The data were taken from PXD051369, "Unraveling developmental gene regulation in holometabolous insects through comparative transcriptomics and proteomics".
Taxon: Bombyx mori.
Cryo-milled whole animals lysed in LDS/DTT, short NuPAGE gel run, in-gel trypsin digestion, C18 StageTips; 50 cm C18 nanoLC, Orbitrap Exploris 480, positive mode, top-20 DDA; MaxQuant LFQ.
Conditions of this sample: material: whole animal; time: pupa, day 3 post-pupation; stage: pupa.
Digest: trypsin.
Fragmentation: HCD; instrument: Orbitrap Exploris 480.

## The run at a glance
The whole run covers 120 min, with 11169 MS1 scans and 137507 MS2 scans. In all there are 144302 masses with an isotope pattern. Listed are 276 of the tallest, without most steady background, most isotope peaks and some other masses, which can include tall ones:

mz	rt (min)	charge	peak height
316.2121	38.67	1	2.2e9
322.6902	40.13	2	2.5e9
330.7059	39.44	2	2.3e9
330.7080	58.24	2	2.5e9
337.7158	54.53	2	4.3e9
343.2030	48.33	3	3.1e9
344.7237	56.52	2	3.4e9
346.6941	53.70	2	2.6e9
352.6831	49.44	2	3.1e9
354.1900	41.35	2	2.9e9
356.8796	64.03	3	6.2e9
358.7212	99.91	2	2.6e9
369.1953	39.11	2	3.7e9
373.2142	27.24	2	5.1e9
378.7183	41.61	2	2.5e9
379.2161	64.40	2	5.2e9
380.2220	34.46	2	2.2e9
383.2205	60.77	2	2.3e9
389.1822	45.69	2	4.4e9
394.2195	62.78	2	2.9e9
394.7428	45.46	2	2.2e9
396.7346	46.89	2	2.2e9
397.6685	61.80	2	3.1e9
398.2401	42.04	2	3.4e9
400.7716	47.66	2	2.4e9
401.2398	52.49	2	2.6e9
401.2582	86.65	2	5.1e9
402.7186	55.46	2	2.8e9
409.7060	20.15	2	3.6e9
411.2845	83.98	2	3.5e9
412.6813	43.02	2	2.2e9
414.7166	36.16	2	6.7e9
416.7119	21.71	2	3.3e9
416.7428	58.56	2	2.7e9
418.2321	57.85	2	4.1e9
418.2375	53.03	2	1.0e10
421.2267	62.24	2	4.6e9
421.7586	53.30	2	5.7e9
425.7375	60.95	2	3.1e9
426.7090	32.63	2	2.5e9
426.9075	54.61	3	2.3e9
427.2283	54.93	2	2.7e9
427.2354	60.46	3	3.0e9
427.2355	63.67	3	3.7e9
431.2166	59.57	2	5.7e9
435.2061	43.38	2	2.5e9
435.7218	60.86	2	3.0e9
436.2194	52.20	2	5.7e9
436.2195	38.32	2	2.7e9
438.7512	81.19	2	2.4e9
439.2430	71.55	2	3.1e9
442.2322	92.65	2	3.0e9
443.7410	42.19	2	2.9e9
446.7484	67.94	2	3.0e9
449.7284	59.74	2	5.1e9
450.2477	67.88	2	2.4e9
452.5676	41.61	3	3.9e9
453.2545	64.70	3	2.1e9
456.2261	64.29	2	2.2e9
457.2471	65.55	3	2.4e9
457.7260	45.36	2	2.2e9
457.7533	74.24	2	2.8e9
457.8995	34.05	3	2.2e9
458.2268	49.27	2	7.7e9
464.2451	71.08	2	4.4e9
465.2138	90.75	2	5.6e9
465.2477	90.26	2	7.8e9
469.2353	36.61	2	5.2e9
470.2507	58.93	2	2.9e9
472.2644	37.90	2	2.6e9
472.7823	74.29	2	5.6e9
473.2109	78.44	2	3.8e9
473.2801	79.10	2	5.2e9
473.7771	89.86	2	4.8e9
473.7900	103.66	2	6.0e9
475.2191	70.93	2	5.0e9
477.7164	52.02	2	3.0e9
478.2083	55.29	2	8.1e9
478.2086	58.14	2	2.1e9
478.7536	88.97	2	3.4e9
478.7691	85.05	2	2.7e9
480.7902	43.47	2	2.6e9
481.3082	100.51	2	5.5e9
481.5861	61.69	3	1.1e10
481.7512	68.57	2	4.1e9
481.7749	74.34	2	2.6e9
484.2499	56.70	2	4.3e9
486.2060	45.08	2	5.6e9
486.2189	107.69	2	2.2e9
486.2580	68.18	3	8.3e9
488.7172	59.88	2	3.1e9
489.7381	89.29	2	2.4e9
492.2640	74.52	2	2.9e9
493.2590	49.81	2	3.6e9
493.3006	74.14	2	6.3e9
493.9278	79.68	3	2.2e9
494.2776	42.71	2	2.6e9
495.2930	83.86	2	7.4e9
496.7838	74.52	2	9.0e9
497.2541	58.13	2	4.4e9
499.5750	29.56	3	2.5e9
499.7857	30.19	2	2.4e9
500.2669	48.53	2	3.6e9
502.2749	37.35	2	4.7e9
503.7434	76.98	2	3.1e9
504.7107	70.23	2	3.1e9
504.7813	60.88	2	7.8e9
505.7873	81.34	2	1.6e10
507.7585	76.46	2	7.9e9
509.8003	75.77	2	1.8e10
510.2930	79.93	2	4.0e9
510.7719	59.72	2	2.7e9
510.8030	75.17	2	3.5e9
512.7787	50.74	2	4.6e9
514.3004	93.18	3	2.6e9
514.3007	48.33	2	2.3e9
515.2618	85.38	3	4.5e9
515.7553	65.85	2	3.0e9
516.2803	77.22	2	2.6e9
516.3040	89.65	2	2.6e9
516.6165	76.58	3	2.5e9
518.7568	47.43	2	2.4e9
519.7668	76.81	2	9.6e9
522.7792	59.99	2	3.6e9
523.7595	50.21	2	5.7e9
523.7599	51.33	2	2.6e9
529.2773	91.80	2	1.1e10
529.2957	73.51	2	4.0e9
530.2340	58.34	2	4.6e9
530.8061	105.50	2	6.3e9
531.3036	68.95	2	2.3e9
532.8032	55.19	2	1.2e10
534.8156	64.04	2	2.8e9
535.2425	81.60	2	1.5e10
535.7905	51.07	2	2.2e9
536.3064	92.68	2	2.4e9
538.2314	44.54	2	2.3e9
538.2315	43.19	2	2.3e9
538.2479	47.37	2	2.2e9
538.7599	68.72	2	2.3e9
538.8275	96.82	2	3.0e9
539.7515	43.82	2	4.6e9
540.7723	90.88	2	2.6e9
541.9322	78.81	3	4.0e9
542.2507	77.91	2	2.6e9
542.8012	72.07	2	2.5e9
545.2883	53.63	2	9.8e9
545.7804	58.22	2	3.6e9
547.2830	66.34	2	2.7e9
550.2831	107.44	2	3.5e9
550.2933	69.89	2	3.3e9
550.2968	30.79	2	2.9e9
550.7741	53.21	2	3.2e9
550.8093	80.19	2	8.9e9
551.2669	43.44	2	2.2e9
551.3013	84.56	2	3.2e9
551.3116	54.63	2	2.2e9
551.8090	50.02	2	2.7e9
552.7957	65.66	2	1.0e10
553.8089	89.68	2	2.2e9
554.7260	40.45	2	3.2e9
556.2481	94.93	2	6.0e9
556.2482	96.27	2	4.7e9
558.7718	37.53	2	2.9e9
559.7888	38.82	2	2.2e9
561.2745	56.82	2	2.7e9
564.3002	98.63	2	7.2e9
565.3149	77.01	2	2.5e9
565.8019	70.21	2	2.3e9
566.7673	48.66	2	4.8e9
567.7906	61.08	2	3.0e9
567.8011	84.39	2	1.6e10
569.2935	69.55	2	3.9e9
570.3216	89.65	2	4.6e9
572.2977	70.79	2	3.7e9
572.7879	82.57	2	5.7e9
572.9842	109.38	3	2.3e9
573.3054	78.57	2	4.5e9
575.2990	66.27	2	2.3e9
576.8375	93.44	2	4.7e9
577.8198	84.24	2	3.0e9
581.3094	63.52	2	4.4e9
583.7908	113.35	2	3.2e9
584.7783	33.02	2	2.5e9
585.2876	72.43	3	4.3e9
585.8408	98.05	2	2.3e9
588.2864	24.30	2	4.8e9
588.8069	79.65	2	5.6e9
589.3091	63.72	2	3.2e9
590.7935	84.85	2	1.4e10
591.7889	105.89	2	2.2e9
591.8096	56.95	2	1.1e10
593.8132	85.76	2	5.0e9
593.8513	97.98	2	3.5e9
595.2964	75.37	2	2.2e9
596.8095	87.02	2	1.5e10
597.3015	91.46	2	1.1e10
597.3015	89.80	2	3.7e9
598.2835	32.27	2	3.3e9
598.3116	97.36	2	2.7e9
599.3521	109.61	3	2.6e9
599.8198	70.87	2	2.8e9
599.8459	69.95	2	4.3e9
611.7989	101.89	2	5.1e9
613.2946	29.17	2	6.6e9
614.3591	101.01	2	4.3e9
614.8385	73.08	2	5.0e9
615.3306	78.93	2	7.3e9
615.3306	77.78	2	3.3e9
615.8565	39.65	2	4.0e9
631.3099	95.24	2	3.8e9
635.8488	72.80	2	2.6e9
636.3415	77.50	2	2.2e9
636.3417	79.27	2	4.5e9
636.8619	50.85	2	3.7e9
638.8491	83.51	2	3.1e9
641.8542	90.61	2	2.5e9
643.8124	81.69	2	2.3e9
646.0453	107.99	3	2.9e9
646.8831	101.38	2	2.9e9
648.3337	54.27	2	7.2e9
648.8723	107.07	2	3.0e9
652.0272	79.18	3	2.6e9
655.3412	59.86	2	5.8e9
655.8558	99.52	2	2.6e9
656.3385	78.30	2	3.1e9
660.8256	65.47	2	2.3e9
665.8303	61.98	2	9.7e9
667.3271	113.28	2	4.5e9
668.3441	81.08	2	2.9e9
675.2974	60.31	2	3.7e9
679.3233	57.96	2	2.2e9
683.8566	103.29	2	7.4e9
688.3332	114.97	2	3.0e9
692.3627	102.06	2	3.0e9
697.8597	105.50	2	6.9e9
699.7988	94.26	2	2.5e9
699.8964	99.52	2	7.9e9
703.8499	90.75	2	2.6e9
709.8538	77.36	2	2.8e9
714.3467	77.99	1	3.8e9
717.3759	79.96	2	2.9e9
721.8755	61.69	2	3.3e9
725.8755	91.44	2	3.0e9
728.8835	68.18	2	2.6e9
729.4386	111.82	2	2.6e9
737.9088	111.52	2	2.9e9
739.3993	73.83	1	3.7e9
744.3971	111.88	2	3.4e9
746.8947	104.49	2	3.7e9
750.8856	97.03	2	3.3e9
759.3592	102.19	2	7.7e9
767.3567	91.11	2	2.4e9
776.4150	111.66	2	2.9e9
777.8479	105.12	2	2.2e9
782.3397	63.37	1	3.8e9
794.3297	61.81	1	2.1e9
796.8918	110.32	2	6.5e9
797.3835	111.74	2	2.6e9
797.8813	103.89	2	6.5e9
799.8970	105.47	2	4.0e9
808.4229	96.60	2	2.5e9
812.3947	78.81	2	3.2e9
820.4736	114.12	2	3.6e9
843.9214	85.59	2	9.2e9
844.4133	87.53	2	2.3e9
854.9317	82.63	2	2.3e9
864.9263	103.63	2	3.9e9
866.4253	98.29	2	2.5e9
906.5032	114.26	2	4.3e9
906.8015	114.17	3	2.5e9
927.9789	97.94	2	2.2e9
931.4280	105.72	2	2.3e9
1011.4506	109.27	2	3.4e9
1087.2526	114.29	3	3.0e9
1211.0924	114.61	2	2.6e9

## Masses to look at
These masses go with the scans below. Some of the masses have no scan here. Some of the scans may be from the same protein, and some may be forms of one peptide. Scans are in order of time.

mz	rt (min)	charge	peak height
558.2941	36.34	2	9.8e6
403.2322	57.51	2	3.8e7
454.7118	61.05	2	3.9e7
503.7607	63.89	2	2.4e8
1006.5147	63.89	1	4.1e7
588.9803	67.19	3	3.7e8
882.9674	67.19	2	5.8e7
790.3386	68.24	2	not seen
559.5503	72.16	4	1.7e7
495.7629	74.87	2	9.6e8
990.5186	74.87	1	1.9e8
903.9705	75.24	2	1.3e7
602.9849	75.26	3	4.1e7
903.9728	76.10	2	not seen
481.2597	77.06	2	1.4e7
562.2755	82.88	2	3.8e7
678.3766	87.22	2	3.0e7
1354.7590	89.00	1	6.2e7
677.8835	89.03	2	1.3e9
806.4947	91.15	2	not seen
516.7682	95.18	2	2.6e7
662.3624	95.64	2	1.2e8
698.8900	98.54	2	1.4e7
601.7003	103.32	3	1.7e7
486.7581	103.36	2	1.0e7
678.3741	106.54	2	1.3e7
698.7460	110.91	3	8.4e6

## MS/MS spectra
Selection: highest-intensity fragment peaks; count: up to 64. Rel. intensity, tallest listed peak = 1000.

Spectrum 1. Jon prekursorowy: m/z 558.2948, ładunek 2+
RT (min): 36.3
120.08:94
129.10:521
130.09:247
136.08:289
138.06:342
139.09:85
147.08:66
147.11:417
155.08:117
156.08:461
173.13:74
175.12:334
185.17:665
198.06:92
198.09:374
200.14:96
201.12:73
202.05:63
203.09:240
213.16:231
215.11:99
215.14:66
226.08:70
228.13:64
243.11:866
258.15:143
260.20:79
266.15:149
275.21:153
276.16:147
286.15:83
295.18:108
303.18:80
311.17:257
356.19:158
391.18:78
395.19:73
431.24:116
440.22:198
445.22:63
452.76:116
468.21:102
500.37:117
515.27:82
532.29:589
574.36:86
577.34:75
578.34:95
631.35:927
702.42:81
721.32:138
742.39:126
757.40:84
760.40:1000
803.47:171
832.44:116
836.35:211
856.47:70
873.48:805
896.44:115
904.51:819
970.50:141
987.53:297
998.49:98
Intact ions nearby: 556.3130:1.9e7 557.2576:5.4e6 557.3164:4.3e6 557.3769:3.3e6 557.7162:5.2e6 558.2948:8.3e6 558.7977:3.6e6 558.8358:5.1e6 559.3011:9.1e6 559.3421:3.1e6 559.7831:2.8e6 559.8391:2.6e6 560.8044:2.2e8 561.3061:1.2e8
Rank 1: (cam)-ANLEVTQQR
Confidence: 85%
Ion assignments:
  173.13 int(VT-CO)
  175.12 y1
  200.14 int(NL-CO)
  201.12 int(VT)
  215.11 a2
  226.08 b2-NH3
  228.13 int(NL)
  243.11 b2
  286.15 y2-NH3
  303.18 y2
  356.19 b3
  431.24 y3
  468.21 b4-NH3
  532.29 y4
  631.35 y5
  742.39 y6-H2O
  760.40 y6
  873.48 y7
  970.50 y8-NH3
  987.53 y8

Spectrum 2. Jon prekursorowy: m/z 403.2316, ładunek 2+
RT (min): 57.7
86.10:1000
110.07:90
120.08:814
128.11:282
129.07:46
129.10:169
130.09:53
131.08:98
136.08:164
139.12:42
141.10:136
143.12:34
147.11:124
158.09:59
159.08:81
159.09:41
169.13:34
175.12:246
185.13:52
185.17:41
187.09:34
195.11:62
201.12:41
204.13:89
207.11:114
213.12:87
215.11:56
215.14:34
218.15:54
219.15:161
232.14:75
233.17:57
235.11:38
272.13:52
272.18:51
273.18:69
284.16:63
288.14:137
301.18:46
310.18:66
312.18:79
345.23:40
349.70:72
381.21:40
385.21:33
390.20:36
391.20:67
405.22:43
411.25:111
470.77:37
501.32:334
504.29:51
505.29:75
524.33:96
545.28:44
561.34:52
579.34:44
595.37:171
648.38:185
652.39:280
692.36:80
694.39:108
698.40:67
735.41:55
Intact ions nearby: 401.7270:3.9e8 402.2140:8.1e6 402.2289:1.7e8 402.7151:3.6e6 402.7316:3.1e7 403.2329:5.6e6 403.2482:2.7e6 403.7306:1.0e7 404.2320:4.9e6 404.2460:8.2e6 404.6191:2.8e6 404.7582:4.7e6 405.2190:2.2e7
Rank 1: unknown

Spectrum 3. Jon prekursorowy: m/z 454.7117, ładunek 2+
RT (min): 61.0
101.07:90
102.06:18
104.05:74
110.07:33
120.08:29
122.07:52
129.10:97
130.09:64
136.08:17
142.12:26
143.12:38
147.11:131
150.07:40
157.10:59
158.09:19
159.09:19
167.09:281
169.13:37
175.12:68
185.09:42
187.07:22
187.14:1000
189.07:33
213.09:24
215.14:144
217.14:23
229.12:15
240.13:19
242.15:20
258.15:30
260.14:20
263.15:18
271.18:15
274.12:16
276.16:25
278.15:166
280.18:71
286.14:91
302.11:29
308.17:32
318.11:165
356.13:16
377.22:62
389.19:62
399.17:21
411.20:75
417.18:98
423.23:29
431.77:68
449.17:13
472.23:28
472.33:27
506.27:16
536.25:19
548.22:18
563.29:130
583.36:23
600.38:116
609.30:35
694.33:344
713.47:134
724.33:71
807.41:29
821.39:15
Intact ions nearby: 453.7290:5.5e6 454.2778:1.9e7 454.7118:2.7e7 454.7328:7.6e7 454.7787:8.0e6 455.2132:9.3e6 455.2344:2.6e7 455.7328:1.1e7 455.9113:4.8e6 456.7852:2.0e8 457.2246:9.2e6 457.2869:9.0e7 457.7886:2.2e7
Rank 1: SPDWFEK
Confidence: 90%
Ion assignments:
  102.06 E immonium
  120.08 F immonium
  129.10 y1-H2O
  130.09 y1-NH3
  147.11 y1
  157.10 a2
  159.09 W immonium
  185.09 b2
  258.15 y2-H2O
  276.16 y2
  411.20 y6++
  423.23 y3
  609.30 y4
  724.33 y5
  821.39 y6
Probably mixed in: TLMGEVMK (2+, m/z 454.73): b2 215.14, y2 278.15, y3 377.22, y5 563.29, y6 694.33, y7 807.41

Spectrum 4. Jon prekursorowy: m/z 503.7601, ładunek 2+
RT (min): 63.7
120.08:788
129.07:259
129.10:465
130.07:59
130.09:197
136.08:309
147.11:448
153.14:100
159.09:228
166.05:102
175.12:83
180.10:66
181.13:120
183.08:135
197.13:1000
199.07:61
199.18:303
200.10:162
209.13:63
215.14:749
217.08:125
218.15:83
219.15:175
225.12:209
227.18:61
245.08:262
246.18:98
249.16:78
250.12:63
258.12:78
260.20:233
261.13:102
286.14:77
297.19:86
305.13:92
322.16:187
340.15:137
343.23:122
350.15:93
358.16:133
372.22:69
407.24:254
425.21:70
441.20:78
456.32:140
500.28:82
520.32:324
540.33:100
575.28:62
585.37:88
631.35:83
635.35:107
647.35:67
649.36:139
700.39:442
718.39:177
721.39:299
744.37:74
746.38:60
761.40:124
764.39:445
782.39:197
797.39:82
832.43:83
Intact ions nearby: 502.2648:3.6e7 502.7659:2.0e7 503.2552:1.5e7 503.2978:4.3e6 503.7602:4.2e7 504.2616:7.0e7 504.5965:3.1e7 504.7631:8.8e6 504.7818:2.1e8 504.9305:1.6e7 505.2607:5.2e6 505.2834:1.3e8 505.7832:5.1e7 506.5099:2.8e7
Rank 1: EIDELM(ox)LK
Confidence: 99%
Ion assignments:
  129.10 y1-H2O
  130.09 y1-NH3
  147.11 y1
  215.14 a2
  225.12 b2-H2O
  260.20 y2
  340.15 b3-H2O
  343.23 y3-CH4SO
  358.16 b3
  407.24 y3
  456.32 y4-CH4SO
  520.32 y4
  585.37 y5-CH4SO
  631.35 y5-H2O
  649.36 y5
  700.39 y6-CH4SO
  746.38 y6-H2O
  764.39 y6

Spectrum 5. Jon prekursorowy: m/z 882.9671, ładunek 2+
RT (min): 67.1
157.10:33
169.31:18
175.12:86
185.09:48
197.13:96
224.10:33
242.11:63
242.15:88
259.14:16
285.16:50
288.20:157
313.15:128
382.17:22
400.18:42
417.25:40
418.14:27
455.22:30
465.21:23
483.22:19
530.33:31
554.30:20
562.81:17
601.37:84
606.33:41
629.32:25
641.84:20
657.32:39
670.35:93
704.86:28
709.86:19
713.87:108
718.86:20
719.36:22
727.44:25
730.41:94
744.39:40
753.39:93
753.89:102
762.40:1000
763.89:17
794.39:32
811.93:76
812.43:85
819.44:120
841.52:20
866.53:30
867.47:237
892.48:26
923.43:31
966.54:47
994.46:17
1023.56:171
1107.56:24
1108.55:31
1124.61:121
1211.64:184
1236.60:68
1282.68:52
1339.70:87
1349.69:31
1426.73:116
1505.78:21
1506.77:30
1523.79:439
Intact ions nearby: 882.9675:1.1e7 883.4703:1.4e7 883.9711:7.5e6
Rank 1: AAVPSGASTGVHEALELR
Confidence: 99%
Ion assignments:
  157.10 int(GV)
  175.12 y1
  185.09 int(PS)
  197.13 int(VP)
  224.10 int(PSG-H2O)
  242.11 int(PSG)
  242.15 b3
  288.20 y2
  313.15 int(PSGA)
  400.18 int(PSGAS)
  417.25 y3
  530.33 y4
  554.30 b7
  562.81 y10++
  601.37 y5
  606.33 y11++
  641.84 y12++
  670.35 y13++
  704.86 y14-H2O++
  713.87 y14++
  730.41 y6
  753.39 y15-H2O++
  753.89 y15-H2O++ isotope
  762.40 y15++
  811.93 y16++
  812.43 y16++ isotope
  867.47 y7
  966.54 y8
  1023.56 y9
  1124.61 y10
  1211.64 y11
  1282.68 y12
  1339.70 y13
  1426.73 y14
  1505.78 y15-H2O
  1506.77 y15-NH3
  1523.79 y15

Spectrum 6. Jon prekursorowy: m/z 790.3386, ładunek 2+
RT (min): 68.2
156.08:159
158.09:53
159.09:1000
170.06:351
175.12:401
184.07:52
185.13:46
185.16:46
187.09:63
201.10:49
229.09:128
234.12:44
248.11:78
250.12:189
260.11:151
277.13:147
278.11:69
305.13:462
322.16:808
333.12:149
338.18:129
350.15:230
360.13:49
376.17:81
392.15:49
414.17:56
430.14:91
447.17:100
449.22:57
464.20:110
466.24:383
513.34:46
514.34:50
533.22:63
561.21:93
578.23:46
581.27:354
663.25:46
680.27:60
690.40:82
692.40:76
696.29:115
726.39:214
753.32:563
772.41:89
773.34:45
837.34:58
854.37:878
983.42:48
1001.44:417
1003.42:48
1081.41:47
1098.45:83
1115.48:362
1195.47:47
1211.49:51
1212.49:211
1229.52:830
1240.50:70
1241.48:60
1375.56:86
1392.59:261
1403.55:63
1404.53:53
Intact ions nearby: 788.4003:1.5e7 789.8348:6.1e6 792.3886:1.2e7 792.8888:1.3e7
Rank 1: WYNNFTGDDQYR via the M+1 peak
Confidence: 99%
Ion assignments:
  158.09 y1-NH3
  159.09 W immonium
  175.12 y1
  201.10 int(NN-CO)
  229.09 int(NN)
  322.16 a2
  338.18 y2
  350.15 b2
  376.17 int(NNF)
  447.17 b3-NH3
  449.22 y3-NH3
  464.20 b3
  466.24 y3
  561.21 b4-NH3
  581.27 y4
  696.29 y5
  753.32 y6
  837.34 y7-NH3
  854.37 y7
  983.42 y8-H2O
  1001.44 y8
  1098.45 y9-NH3
  1115.48 y9
  1212.49 y10-NH3
  1229.52 y10
  1241.48 b10
  1375.56 y11-NH3
  1392.59 y11

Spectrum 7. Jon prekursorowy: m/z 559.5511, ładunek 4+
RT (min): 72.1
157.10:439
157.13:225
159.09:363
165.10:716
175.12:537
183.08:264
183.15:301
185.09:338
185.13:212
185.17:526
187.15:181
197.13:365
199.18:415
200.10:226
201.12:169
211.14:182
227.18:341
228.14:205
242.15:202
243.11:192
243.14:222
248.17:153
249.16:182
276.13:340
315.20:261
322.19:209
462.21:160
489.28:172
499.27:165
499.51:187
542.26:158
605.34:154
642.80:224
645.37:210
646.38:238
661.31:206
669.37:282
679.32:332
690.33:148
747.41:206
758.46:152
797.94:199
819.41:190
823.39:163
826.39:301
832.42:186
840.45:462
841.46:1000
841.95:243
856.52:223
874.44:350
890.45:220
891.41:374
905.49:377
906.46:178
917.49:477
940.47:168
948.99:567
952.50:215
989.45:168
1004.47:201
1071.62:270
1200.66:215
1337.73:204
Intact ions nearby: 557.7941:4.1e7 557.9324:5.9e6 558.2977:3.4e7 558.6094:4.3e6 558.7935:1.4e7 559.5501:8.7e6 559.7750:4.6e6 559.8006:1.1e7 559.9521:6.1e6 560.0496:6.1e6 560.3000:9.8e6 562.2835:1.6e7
Against scan 5, this peptide measures about 470.26 Da heavier. Shared peaks include that scan's b3. Shifted by that mass: that scan's y1 to 645.37 (y5 here), y2 to 758.46 (y6 here), y5 to 1071.62 (y9 here), y6 to 1200.66 (y10 here), y7 to 1337.73 (y11 here).
Rank 1: AAVPSGASTGVHEALELRDNIK
Confidence: 99%
Ion assignments:
  242.15 b3
  499.27 y19++++
  499.51 y19++++ isotope
  645.37 y5
  669.37 y11++
  747.41 y13++
  758.46 y6
  797.94 y14++
  841.46 y15++
  905.49 y17++
  940.47 y18-NH3++
  948.99 y18++
  1071.62 y9
  1200.66 y10
  1337.73 y11

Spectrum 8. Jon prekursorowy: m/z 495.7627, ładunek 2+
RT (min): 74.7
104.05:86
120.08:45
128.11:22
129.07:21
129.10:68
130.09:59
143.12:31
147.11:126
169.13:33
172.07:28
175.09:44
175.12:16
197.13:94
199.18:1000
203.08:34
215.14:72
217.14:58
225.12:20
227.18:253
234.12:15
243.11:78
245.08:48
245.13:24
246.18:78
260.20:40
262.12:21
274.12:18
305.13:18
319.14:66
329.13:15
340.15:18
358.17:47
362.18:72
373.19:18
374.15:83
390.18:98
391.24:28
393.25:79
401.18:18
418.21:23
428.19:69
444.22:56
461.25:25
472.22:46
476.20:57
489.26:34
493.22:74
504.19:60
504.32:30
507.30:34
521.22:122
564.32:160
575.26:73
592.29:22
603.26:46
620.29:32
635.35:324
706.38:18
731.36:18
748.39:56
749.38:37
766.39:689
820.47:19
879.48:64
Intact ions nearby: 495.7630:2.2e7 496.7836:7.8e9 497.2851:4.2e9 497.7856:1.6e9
Compared with scan 4, the neutral mass is about 15.99 Da lighter. Shared peaks include scan 4's b3, y1 and y2. Shifted by that mass: that scan's y3 to 391.24, y4 to 504.32, y6 to 748.39.
Rank 1: EIDELMLK
Confidence: 90%
Ion assignments:
  104.05 M immonium
  129.10 y1-H2O
  130.09 y1-NH3
  147.11 y1
  215.14 a2
  225.12 b2-H2O
  260.20 y2
  340.15 b3-H2O
  358.17 b3
  391.24 y3
  504.32 y4
  731.36 y6-NH3
  748.39 y6

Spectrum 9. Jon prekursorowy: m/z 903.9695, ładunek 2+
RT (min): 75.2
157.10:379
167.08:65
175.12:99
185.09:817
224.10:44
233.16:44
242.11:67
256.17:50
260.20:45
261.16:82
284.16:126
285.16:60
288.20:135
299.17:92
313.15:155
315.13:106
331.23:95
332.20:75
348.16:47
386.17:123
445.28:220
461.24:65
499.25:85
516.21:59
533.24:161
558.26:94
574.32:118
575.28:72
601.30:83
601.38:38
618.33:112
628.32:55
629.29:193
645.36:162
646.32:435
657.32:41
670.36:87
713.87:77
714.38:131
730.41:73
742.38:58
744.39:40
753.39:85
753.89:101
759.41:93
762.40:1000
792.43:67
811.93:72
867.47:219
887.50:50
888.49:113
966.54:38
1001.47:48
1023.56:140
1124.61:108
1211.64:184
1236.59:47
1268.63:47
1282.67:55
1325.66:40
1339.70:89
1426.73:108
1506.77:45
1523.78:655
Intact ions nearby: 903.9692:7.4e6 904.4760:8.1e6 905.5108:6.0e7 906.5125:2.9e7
Relative to scan 5, the neutral mass is about 42.00 Da heavier. Recurring here: that scan's y12, y13, y13++, y14, y14++, y15, y15++ and y16++. Shifted by that mass: that scan's b3 to 284.16.
Rank 1: (ac)-AAVPSGASTGVHEALELR
Confidence: 85%
Ion assignments:
  157.10 a2
  167.08 b2-H2O
  175.12 y1
  185.09 b2
  224.10 int(PSG-H2O)
  242.11 int(PSG)
  256.17 a3
  284.16 b3
  288.20 y2
  313.15 int(PSGA)
  670.36 y13++
  713.87 y14++
  730.41 y6
  753.39 y15-H2O++
  753.89 y15-H2O++ isotope
  762.40 y15++
  811.93 y16++
  867.47 y7
  966.54 y8
  1023.56 y9
  1124.61 y10
  1211.64 y11
  1282.67 y12
  1339.70 y13
  1426.73 y14
  1506.77 y15-NH3
  1523.78 y15

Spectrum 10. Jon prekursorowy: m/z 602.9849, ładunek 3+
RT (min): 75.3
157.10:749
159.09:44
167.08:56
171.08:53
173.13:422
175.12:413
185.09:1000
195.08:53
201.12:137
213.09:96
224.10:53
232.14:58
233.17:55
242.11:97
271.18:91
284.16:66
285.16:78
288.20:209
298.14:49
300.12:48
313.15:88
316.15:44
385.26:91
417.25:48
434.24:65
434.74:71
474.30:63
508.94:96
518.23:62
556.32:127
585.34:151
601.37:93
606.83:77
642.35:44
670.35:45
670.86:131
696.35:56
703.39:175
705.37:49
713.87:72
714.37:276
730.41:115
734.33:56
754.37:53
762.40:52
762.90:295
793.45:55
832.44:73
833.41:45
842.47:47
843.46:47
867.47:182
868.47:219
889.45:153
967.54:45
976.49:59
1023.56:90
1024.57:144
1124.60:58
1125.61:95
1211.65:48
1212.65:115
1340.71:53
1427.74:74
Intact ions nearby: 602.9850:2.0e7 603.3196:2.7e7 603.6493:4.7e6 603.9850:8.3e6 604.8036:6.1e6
The same neutral mass as scan 9, in a different charge state and at about the same time. Shared peaks include that scan's y6, y7, y9, y10, y11, y13++, y14++ and y15++.
Rank 1: (ac)-AAVPSGASTGVHEALELR
Confidence: 85%
Ion assignments:
  157.10 a2
  167.08 b2-H2O
  175.12 y1
  185.09 b2
  224.10 int(PSG-H2O)
  242.11 int(PSG)
  271.18 y2-NH3
  284.16 b3
  288.20 y2
  313.15 int(PSGA)
  417.25 y3
  434.24 y7++
  434.74 y7++ isotope
  601.37 y5
  670.35 y13++
  713.87 y14++
  730.41 y6
  762.40 y15++
  867.47 y7
  1023.56 y9
  1124.60 y10
  1211.65 y11

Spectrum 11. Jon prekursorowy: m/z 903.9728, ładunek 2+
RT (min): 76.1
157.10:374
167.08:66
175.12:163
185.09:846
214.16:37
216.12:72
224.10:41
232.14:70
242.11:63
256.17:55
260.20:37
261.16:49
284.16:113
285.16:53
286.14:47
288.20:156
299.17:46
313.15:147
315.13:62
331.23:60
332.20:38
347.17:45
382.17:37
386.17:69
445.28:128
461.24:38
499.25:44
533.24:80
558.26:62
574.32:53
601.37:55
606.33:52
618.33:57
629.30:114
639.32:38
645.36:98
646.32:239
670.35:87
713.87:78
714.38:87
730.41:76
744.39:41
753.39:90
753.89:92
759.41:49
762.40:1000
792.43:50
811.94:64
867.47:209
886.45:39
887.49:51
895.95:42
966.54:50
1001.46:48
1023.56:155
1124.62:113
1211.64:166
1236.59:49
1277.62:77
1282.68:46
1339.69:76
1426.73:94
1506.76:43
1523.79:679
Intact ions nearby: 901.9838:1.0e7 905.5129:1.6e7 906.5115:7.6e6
Same neutral mass as scan 10, at another charge. Shared peaks include that scan's y6, y7, y9, y10, y11, y13++, y14++ and y15++.
Rank 1: (ac)-AAVPSGASTGVHEALELR
Confidence: 80%
Ion assignments:
  157.10 a2
  167.08 b2-H2O
  175.12 y1
  185.09 b2
  224.10 int(PSG-H2O)
  242.11 int(PSG)
  256.17 a3
  284.16 b3
  288.20 y2
  313.15 int(PSGA)
  601.37 y5
  606.33 y11++
  639.32 b14++
  670.35 y13++
  713.87 y14++
  714.38 y14++ isotope
  730.41 y6
  753.39 y15-H2O++
  753.89 y15-NH3++
  762.40 y15++
  811.94 y16++
  867.47 y7
  966.54 y8
  1023.56 y9
  1124.62 y10
  1211.64 y11
  1277.62 b14
  1282.68 y12
  1339.69 y13
  1426.73 y14
  1506.76 y15-NH3
  1523.79 y15

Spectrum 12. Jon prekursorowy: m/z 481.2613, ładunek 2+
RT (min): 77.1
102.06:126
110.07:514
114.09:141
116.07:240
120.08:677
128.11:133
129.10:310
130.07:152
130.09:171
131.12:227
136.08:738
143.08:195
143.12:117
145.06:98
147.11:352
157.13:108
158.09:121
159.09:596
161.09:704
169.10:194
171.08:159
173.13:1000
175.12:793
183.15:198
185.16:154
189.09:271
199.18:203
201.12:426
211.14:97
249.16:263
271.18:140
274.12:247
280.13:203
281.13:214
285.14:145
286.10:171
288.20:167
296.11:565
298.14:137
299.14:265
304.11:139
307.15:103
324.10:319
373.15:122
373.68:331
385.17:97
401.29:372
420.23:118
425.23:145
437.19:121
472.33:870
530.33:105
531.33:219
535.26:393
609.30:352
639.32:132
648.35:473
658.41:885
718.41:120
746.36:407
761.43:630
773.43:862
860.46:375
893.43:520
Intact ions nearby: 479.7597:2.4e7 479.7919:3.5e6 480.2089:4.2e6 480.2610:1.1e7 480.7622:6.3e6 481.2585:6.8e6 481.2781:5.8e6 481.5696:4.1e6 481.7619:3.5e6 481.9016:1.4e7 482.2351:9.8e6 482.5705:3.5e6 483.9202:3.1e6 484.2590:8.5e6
Rank 1: TSDWALLR
Confidence: 99%
Ion assignments:
  158.09 y1-NH3
  159.09 W immonium
  161.09 a2
  171.08 b2-H2O
  175.12 y1
  189.09 b2
  271.18 y2-NH3
  286.10 b3-H2O
  288.20 y2
  304.11 b3
  373.15 int(DWA)
  401.29 y3
  472.33 y4
  658.41 y5
  773.43 y6
  860.46 y7
Probably mixed in: IC(cam)YIFHETFGR (3+, m/z 481.57): b2 274.12, b3 437.19, y5 609.30, y6 746.36, y7 893.43

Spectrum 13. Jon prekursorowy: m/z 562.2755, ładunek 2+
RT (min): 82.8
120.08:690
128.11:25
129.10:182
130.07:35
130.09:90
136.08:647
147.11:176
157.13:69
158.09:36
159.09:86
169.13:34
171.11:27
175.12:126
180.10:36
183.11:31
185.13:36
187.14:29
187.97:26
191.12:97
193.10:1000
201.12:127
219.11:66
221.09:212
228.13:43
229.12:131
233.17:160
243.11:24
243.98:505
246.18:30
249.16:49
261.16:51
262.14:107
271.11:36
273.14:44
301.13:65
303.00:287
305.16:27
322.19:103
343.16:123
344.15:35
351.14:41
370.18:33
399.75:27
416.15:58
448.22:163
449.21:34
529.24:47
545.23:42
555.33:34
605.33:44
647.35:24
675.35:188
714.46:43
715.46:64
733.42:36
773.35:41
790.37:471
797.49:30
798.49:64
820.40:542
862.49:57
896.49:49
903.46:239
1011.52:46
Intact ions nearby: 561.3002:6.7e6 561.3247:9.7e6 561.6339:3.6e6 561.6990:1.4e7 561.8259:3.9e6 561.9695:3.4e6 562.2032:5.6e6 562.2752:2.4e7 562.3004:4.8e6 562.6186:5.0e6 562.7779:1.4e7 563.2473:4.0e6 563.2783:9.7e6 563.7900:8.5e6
Rank 1: GYIDINWDK
Confidence: 99%
Ion assignments:
  129.10 y1-H2O
  130.09 y1-NH3
  136.08 Y immonium
  147.11 y1
  159.09 W immonium
  193.10 a2
  201.12 int(ID-CO)
  221.09 b2
  228.13 int(IN)
  229.12 int(ID)
  262.14 y2
  273.14 int(NW-CO)
  301.13 int(NW)
  343.16 int(DIN)
  448.22 y3
  529.24 int(DINW)
  675.35 y5
  773.35 y6-NH3
  790.37 y6
  903.46 y7

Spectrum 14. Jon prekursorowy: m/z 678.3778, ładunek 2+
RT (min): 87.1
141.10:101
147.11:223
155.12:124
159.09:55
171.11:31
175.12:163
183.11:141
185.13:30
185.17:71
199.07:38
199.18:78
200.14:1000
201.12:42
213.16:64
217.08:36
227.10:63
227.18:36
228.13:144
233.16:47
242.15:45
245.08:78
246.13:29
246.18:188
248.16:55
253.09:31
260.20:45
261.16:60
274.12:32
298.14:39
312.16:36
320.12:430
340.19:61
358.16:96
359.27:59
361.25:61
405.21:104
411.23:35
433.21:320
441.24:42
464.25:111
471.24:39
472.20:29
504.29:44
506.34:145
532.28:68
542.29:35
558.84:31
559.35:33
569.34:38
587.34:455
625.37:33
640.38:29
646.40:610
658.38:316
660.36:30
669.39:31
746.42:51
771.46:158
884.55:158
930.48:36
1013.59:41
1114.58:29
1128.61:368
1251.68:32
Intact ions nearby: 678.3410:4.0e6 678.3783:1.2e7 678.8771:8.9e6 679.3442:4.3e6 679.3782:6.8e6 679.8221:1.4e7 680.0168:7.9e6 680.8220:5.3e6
Rank 1: NIN(deam)ELIAPELTK
Confidence: 99%
Ion assignments:
  147.11 y1
  185.13 int(IA)
  199.18 int(LI-CO)
  200.14 a2
  217.08 int(N(deam)E-CO)
  227.10 int(PE)
  227.18 int(LI)
  228.13 b2
  245.08 int(N(deam)E)
  248.16 y2
  298.14 int(APE)
  358.16 int(IN(deam)E)
  361.25 y3
  441.24 int(PELT)
  471.24 int(IN(deam)EL)
  472.20 b4
  569.34 y5-H2O
  587.34 y5
  658.38 y6
  771.46 y7
  884.55 y8
  1013.59 y9
  1128.61 y10

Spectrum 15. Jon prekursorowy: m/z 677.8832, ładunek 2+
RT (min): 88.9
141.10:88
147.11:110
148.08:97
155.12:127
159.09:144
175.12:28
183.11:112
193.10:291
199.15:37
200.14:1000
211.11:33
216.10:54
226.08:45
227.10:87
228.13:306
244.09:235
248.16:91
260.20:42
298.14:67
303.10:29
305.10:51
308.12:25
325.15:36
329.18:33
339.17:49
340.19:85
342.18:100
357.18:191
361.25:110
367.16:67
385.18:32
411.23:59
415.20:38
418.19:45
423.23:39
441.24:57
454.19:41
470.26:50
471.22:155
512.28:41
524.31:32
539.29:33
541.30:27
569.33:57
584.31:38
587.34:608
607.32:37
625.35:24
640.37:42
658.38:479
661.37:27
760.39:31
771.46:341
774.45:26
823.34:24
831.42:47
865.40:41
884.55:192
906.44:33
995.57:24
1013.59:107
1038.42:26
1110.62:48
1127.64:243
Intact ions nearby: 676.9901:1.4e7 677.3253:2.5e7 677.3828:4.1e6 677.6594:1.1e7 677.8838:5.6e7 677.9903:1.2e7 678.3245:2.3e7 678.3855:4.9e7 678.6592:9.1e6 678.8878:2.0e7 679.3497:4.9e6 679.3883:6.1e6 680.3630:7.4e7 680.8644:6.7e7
Relative to scan 14, this peptide measures about 0.99 Da lighter. Recurring here: scan 14's y1, y2, y3, y5, y6, y7, y8 and y9. Shifted by that mass: that scan's b4 to 471.22, y10 to 1127.64.
Rank 1: NINELIAPELTK
Confidence: 99%
Ion assignments:
  147.11 y1
  200.14 a2
  211.11 b2-NH3
  216.10 int(NE-CO)
  226.08 int(NE-H2O)
  227.10 int(PE)
  228.13 b2
  244.09 int(NE)
  248.16 y2
  298.14 int(APE)
  325.15 b3-NH3
  339.17 int(INE-H2O)
  342.18 b3
  357.18 int(INE)
  361.25 y3
  411.23 int(IAPE)
  441.24 int(PELT)
  454.19 b4-NH3
  470.26 int(INEL)
  471.22 b4
  569.33 y5-H2O
  584.31 b5
  587.34 y5
  640.37 y6-H2O
  658.38 y6
  771.46 y7
  884.55 y8
  1013.59 y9
  1110.62 y10-NH3
  1127.64 y10

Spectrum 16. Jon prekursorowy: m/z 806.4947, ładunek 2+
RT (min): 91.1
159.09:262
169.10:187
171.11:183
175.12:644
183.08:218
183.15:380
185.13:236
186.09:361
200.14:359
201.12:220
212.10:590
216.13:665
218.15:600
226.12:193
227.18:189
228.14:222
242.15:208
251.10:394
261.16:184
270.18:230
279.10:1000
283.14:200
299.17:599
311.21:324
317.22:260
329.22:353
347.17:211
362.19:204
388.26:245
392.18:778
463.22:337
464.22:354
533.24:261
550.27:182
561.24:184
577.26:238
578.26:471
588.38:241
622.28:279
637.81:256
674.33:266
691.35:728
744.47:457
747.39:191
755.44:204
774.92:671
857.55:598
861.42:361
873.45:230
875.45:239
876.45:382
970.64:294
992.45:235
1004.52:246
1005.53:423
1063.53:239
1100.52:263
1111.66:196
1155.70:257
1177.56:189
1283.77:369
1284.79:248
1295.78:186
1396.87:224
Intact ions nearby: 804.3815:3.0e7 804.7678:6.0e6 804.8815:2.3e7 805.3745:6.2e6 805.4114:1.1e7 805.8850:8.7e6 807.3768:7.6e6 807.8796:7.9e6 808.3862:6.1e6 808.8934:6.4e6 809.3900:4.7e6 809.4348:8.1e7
Rank 1: SKLGANAILGVSLAVAK
Confidence: 99%
Ion assignments:
  200.14 y2-H2O
  201.12 y2-NH3
  216.13 b2
  218.15 y2
  242.15 int(LGA)
  270.18 int(LGV)
  299.17 int(NAI)
  311.21 b3-H2O
  317.22 y3
  329.22 b3
  388.26 y4
  588.38 y6
  744.47 y8
  755.44 b8
  857.55 y9
  970.64 y10
  1111.66 b12
  1155.70 y12
  1283.77 y14
  1295.78 b14
  1396.87 y15

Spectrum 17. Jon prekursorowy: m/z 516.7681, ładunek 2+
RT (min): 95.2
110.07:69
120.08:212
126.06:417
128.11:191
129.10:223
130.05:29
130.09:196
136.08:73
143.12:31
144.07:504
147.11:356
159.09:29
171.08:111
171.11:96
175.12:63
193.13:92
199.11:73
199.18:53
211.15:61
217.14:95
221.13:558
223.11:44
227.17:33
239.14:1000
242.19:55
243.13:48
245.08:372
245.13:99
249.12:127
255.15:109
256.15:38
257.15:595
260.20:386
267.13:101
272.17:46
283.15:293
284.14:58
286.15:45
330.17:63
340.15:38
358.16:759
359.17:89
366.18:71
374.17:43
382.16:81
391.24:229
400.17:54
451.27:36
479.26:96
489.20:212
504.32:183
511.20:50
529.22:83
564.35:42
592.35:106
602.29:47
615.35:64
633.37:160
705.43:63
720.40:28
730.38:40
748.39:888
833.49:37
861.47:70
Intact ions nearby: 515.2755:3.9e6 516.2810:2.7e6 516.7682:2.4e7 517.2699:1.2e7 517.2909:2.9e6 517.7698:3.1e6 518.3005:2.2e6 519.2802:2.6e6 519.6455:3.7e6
Relative to scan 8, this peptide measures about 42.01 Da heavier. Shared peaks include scan 8's y1, y2, y3, y4 and y6. Shifted by that mass: scan 8's b3 to 400.17.
Rank 1: (ac)-EIDELMLK
Confidence: 85%
Ion assignments:
  129.10 y1-H2O
  130.09 y1-NH3
  144.07 a1
  147.11 y1
  242.19 y2-H2O
  257.15 a2
  260.20 y2
  267.13 b2-H2O
  340.15 int(IDE-H2O)
  358.16 int(IDE)
  374.17 int(ELM)
  382.16 b3-H2O
  391.24 y3
  400.17 b3
  489.20 int(DELM)
  504.32 y4
  511.20 b4-H2O
  529.22 b4
  615.35 y5-H2O
  633.37 y5
  730.38 y6-H2O
  748.39 y6
  861.47 y7

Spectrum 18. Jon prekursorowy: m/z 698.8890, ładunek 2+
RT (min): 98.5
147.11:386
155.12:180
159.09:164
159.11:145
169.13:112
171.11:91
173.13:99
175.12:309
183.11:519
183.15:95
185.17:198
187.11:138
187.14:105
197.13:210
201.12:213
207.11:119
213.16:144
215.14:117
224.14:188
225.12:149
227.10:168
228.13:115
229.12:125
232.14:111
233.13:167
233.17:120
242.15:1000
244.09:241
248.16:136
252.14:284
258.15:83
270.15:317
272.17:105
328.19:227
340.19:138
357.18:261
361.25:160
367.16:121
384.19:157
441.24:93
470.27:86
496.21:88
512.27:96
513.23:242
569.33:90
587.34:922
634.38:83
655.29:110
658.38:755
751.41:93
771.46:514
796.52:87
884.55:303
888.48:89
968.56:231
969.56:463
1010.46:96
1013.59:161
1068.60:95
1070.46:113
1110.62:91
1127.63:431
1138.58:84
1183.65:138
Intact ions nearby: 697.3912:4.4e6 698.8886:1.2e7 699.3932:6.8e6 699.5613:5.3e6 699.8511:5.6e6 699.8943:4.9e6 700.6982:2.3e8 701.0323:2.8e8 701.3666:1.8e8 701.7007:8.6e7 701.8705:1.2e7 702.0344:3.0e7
Compared with scan 15, this peptide measures about 42.01 Da heavier. The peaks in common include scan 15's y2, y3, y5, y6, y7, y8, y9 and y10. Moved by the same mass: scan 15's b2 to 270.15, b3 to 384.19, b4 to 513.23.
Rank 1: (ac)-NINELIAPELTK
Confidence: 60%
Ion assignments:
  147.11 y1
  187.14 int(LT-CO)
  197.13 int(LT-H2O)
  215.14 int(LT)
  227.10 int(PE)
  228.13 int(IN)
  242.15 a2
  244.09 int(NE)
  248.16 y2
  252.14 b2-H2O
  270.15 b2
  357.18 int(INE)
  361.25 y3
  367.16 b3-NH3
  384.19 b3
  441.24 int(PELT)
  470.27 int(INEL)
  496.21 b4-NH3
  513.23 b4
  569.33 y5-H2O
  587.34 y5
  658.38 y6
  771.46 y7
  884.55 y8
  1013.59 y9
  1110.62 y10-NH3
  1127.63 y10

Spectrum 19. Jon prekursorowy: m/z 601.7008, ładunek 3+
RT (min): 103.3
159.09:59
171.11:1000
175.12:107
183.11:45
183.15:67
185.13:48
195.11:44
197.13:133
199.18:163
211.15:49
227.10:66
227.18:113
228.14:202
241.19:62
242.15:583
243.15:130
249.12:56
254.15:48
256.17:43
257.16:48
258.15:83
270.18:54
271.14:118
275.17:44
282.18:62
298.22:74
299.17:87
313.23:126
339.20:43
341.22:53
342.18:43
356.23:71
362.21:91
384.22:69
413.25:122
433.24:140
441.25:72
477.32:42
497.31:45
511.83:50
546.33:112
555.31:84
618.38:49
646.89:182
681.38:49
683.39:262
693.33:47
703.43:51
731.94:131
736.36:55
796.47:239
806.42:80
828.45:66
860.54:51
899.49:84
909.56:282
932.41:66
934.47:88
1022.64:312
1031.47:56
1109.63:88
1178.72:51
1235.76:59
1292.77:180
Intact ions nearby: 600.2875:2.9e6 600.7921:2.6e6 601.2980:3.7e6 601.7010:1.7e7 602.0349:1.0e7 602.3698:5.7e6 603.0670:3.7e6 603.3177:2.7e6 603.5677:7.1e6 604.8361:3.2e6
Rank 1: VAAVGLGGGVILLHIASQK
Confidence: 99%
Ion assignments:
  171.11 b2
  185.13 int(IA)
  199.18 int(IL-CO)
  227.18 int(IL)
  228.14 int(AVG)
  242.15 b3
  257.16 y2-H2O
  258.15 y2-NH3
  270.18 int(VGL)
  271.14 int(GGGV)
  275.17 y2
  299.17 int(AAVG)
  313.23 a4
  341.22 b4
  362.21 y3
  433.24 y4
  477.32 int(ILLH)
  511.83 y9++
  546.33 y5
  618.38 y12++
  646.89 y13++
  683.39 y6
  703.43 y14++
  731.94 y15++
  796.47 y7
  909.56 y8
  1022.64 y9
  1178.72 y11
  1235.76 y12
  1292.77 y13

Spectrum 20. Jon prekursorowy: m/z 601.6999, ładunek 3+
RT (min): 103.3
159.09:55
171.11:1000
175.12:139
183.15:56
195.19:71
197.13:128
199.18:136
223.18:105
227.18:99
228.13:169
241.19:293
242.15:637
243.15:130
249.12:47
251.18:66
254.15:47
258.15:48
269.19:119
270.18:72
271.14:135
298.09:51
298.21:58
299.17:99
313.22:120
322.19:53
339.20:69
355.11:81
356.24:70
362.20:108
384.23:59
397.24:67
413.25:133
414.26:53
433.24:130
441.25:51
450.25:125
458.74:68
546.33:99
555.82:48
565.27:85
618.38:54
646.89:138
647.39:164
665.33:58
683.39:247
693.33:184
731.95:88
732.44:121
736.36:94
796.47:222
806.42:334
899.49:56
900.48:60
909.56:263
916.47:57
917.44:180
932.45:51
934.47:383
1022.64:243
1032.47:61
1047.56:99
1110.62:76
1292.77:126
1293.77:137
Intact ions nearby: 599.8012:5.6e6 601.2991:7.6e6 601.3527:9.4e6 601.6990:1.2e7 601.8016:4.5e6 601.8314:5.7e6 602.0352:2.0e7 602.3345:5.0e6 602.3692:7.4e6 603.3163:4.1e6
The same precursor as scan 19 and at about the same time. Shared peaks include scan 19's y6, y7, y8, y9, y12++, y13, y13++ and y15++.
Rank 1: VAAVGLGGGVILLHIASQK
Confidence: 99%
Ion assignments:
  171.11 b2
  228.13 int(AVG)
  242.15 b3
  258.15 y2-NH3
  270.18 int(VGL)
  271.14 int(GGGV)
  299.17 int(AAVG)
  322.19 int(HIA)
  362.20 y3
  433.24 y4
  546.33 y5
  618.38 y12++
  646.89 y13++
  647.39 y13++ isotope
  683.39 y6
  731.95 y15++
  732.44 y15++ isotope
  796.47 y7
  909.56 y8
  1022.64 y9
  1292.77 y13
  1293.77 y13 isotope

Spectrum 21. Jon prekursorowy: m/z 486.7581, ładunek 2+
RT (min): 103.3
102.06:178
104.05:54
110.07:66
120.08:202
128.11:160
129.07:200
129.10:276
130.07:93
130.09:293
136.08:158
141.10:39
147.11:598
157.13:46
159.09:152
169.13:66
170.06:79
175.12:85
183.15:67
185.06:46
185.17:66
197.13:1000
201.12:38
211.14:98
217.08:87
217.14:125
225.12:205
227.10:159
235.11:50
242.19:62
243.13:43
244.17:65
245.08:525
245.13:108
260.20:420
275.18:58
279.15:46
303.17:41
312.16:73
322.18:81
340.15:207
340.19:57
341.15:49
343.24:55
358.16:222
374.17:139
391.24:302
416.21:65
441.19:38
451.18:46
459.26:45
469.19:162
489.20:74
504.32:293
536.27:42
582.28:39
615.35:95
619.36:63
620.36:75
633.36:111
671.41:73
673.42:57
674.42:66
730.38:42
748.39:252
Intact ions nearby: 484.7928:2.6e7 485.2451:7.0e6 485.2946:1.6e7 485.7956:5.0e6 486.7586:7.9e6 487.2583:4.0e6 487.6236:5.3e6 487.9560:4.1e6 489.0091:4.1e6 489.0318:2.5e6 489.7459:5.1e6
Rank 1: EID(-h2o)ELMLK
Confidence: 40%
Other contenders: EIDE(-h2o)LMLK (25%); E(-h2o)IDELMLK (25%)
These differ only in where the modification sits.
Ion assignments, taking the likeliest candidate:
  102.06 a1
  104.05 M immonium
  129.10 y1-H2O
  130.09 y1-NH3
  147.11 y1
  225.12 b2-H2O
  242.19 y2-H2O
  243.13 b2
  260.20 y2
  312.16 a3
  340.15 b3
  374.17 int(ELM)
  391.24 y3
  451.18 b4-H2O
  504.32 y4
  582.28 b5
  615.35 y5-H2O
  633.36 y5
  730.38 y6

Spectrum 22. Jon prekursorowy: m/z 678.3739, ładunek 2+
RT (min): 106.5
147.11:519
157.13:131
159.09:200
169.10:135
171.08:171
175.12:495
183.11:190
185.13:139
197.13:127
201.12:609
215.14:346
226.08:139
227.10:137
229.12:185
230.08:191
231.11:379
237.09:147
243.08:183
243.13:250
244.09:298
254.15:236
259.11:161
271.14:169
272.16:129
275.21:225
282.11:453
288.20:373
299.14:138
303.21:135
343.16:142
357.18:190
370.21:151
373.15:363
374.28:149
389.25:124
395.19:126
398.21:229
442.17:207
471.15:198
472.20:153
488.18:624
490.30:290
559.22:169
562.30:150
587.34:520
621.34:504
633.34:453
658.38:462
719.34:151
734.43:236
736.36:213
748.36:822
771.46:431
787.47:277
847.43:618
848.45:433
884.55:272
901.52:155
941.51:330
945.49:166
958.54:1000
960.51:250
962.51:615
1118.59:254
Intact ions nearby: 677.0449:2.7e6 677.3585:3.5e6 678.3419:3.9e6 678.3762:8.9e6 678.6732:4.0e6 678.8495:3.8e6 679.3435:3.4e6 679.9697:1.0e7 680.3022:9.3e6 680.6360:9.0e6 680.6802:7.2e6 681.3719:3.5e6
Same precursor as scan 14, but 19 min later. A modification may sit on another residue here, which would move the fragments between the two sites. The peaks in common include that scan's y1, y5, y6, y7 and y8.
Rank 1: N(deam)INELIAPELTK
Confidence: 98%
Ion assignments:
  147.11 y1
  201.12 a2
  229.12 b2
  343.16 b3
  357.18 int(INE)
  587.34 y5
  658.38 y6
  771.46 y7
  848.45 b8-H2O
  884.55 y8

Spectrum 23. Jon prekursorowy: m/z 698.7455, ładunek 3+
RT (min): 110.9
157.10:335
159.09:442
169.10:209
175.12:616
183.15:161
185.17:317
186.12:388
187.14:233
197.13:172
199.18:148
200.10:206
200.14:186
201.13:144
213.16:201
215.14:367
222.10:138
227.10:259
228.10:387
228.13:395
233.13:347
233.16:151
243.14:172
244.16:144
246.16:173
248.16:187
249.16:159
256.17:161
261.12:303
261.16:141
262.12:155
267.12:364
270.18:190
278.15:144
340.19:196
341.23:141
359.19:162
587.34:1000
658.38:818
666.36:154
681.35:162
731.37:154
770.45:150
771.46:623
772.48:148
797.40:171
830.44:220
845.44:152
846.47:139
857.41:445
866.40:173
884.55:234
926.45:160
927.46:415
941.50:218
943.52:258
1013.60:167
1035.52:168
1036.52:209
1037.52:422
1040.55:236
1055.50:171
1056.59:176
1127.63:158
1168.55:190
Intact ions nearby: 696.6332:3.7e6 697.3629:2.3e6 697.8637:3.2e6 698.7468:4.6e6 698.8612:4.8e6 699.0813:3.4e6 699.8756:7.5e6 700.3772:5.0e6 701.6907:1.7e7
Against scan 15, this peptide measures about 739.46 Da heavier. Recurring here: scan 15's y2, y5, y6, y7, y8, y9 and y10.
Rank 1: GVLTAIK(cam)NINELIAPELTK
Confidence: 70%
Ion assignments:
  157.10 b2
  248.16 y2
  270.18 b3
  340.19 int(PEL)
  587.34 y5
  658.38 y6
  770.45 y13++
  771.46 y7
  884.55 y8
  1013.60 y9
  1127.63 y10

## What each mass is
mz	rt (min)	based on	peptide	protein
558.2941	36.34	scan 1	(cam)-ANLEVTQQR	Enolase (A1YQ87)
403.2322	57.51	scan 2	unknown	-
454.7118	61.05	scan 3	SPDWFEK	FUN14 domain-containing protein 1 (A0A8R2AN25)
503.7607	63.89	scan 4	EIDELM(ox)LK	Enolase (A1YQ87)
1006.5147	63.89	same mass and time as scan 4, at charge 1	EIDELM(ox)LK	Enolase (A1YQ87)
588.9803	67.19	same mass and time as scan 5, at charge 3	AAVPSGASTGVHEALELR	Enolase (A1YQ87)
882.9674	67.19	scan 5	AAVPSGASTGVHEALELR	Enolase (A1YQ87)
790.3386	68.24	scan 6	WYNNFTGDDQYR via the M+1 peak	FUN14 domain-containing protein 1 (A0A8R2AN25)
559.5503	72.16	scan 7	AAVPSGASTGVHEALELRDNIK	Enolase (A1YQ87)
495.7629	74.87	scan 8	EIDELMLK	Enolase (A1YQ87)
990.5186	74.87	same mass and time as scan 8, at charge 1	EIDELMLK	Enolase (A1YQ87)
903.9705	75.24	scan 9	(ac)-AAVPSGASTGVHEALELR	Enolase (A1YQ87)
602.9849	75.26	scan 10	(ac)-AAVPSGASTGVHEALELR	Enolase (A1YQ87)
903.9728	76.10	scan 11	(ac)-AAVPSGASTGVHEALELR (uncertain)	Enolase (A1YQ87), if the peptide is right
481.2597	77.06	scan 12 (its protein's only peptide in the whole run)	TSDWALLR	Target of rapamycin complex subunit lst8 (A0A8R2C904) (rests on one peptide)
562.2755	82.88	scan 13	GYIDINWDK	FUN14 domain-containing protein 1 (A0A8R2AN25)
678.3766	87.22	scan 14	NIN(deam)ELIAPELTK	Enolase (A1YQ87)
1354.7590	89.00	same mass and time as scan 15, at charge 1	NINELIAPELTK	Enolase (A1YQ87)
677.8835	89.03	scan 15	NINELIAPELTK	Enolase (A1YQ87)
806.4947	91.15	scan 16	SKLGANAILGVSLAVAK	Enolase (A1YQ87)
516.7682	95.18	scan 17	(ac)-EIDELMLK	Enolase (A1YQ87)
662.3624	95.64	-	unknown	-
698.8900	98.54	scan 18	(ac)-NINELIAPELTK (uncertain)	Enolase (A1YQ87), if the peptide is right
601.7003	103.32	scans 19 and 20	VAAVGLGGGVILLHIASQK	FUN14 domain-containing protein 1 (A0A8R2AN25)
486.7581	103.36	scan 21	EID(-h2o)ELMLK (site uncertain)	Enolase (A1YQ87)
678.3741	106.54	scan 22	N(deam)INELIAPELTK	Enolase (A1YQ87)
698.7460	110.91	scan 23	GVLTAIK(cam)NINELIAPELTK (uncertain)	Enolase (A1YQ87), if the peptide is right

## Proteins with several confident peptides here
- Scans 1, 4, 5, 7, 8, 9, 10, 14, 15, 16, 17, 21 and 22: 6 peptides of Enolase (100037426, A1YQ87). These scans cover residues 33-54, 68-96 and 104-120 of its 433 residues. Scans 11, 18 and 23 may belong here too.
- Scans 3, 6, 13, 19 and 20: 4 peptides of FUN14 domain-containing protein 1 (101736581, A0A8R2AN25). These scans cover residues 60-87, 107-113 and 139-150 of its 173 residues.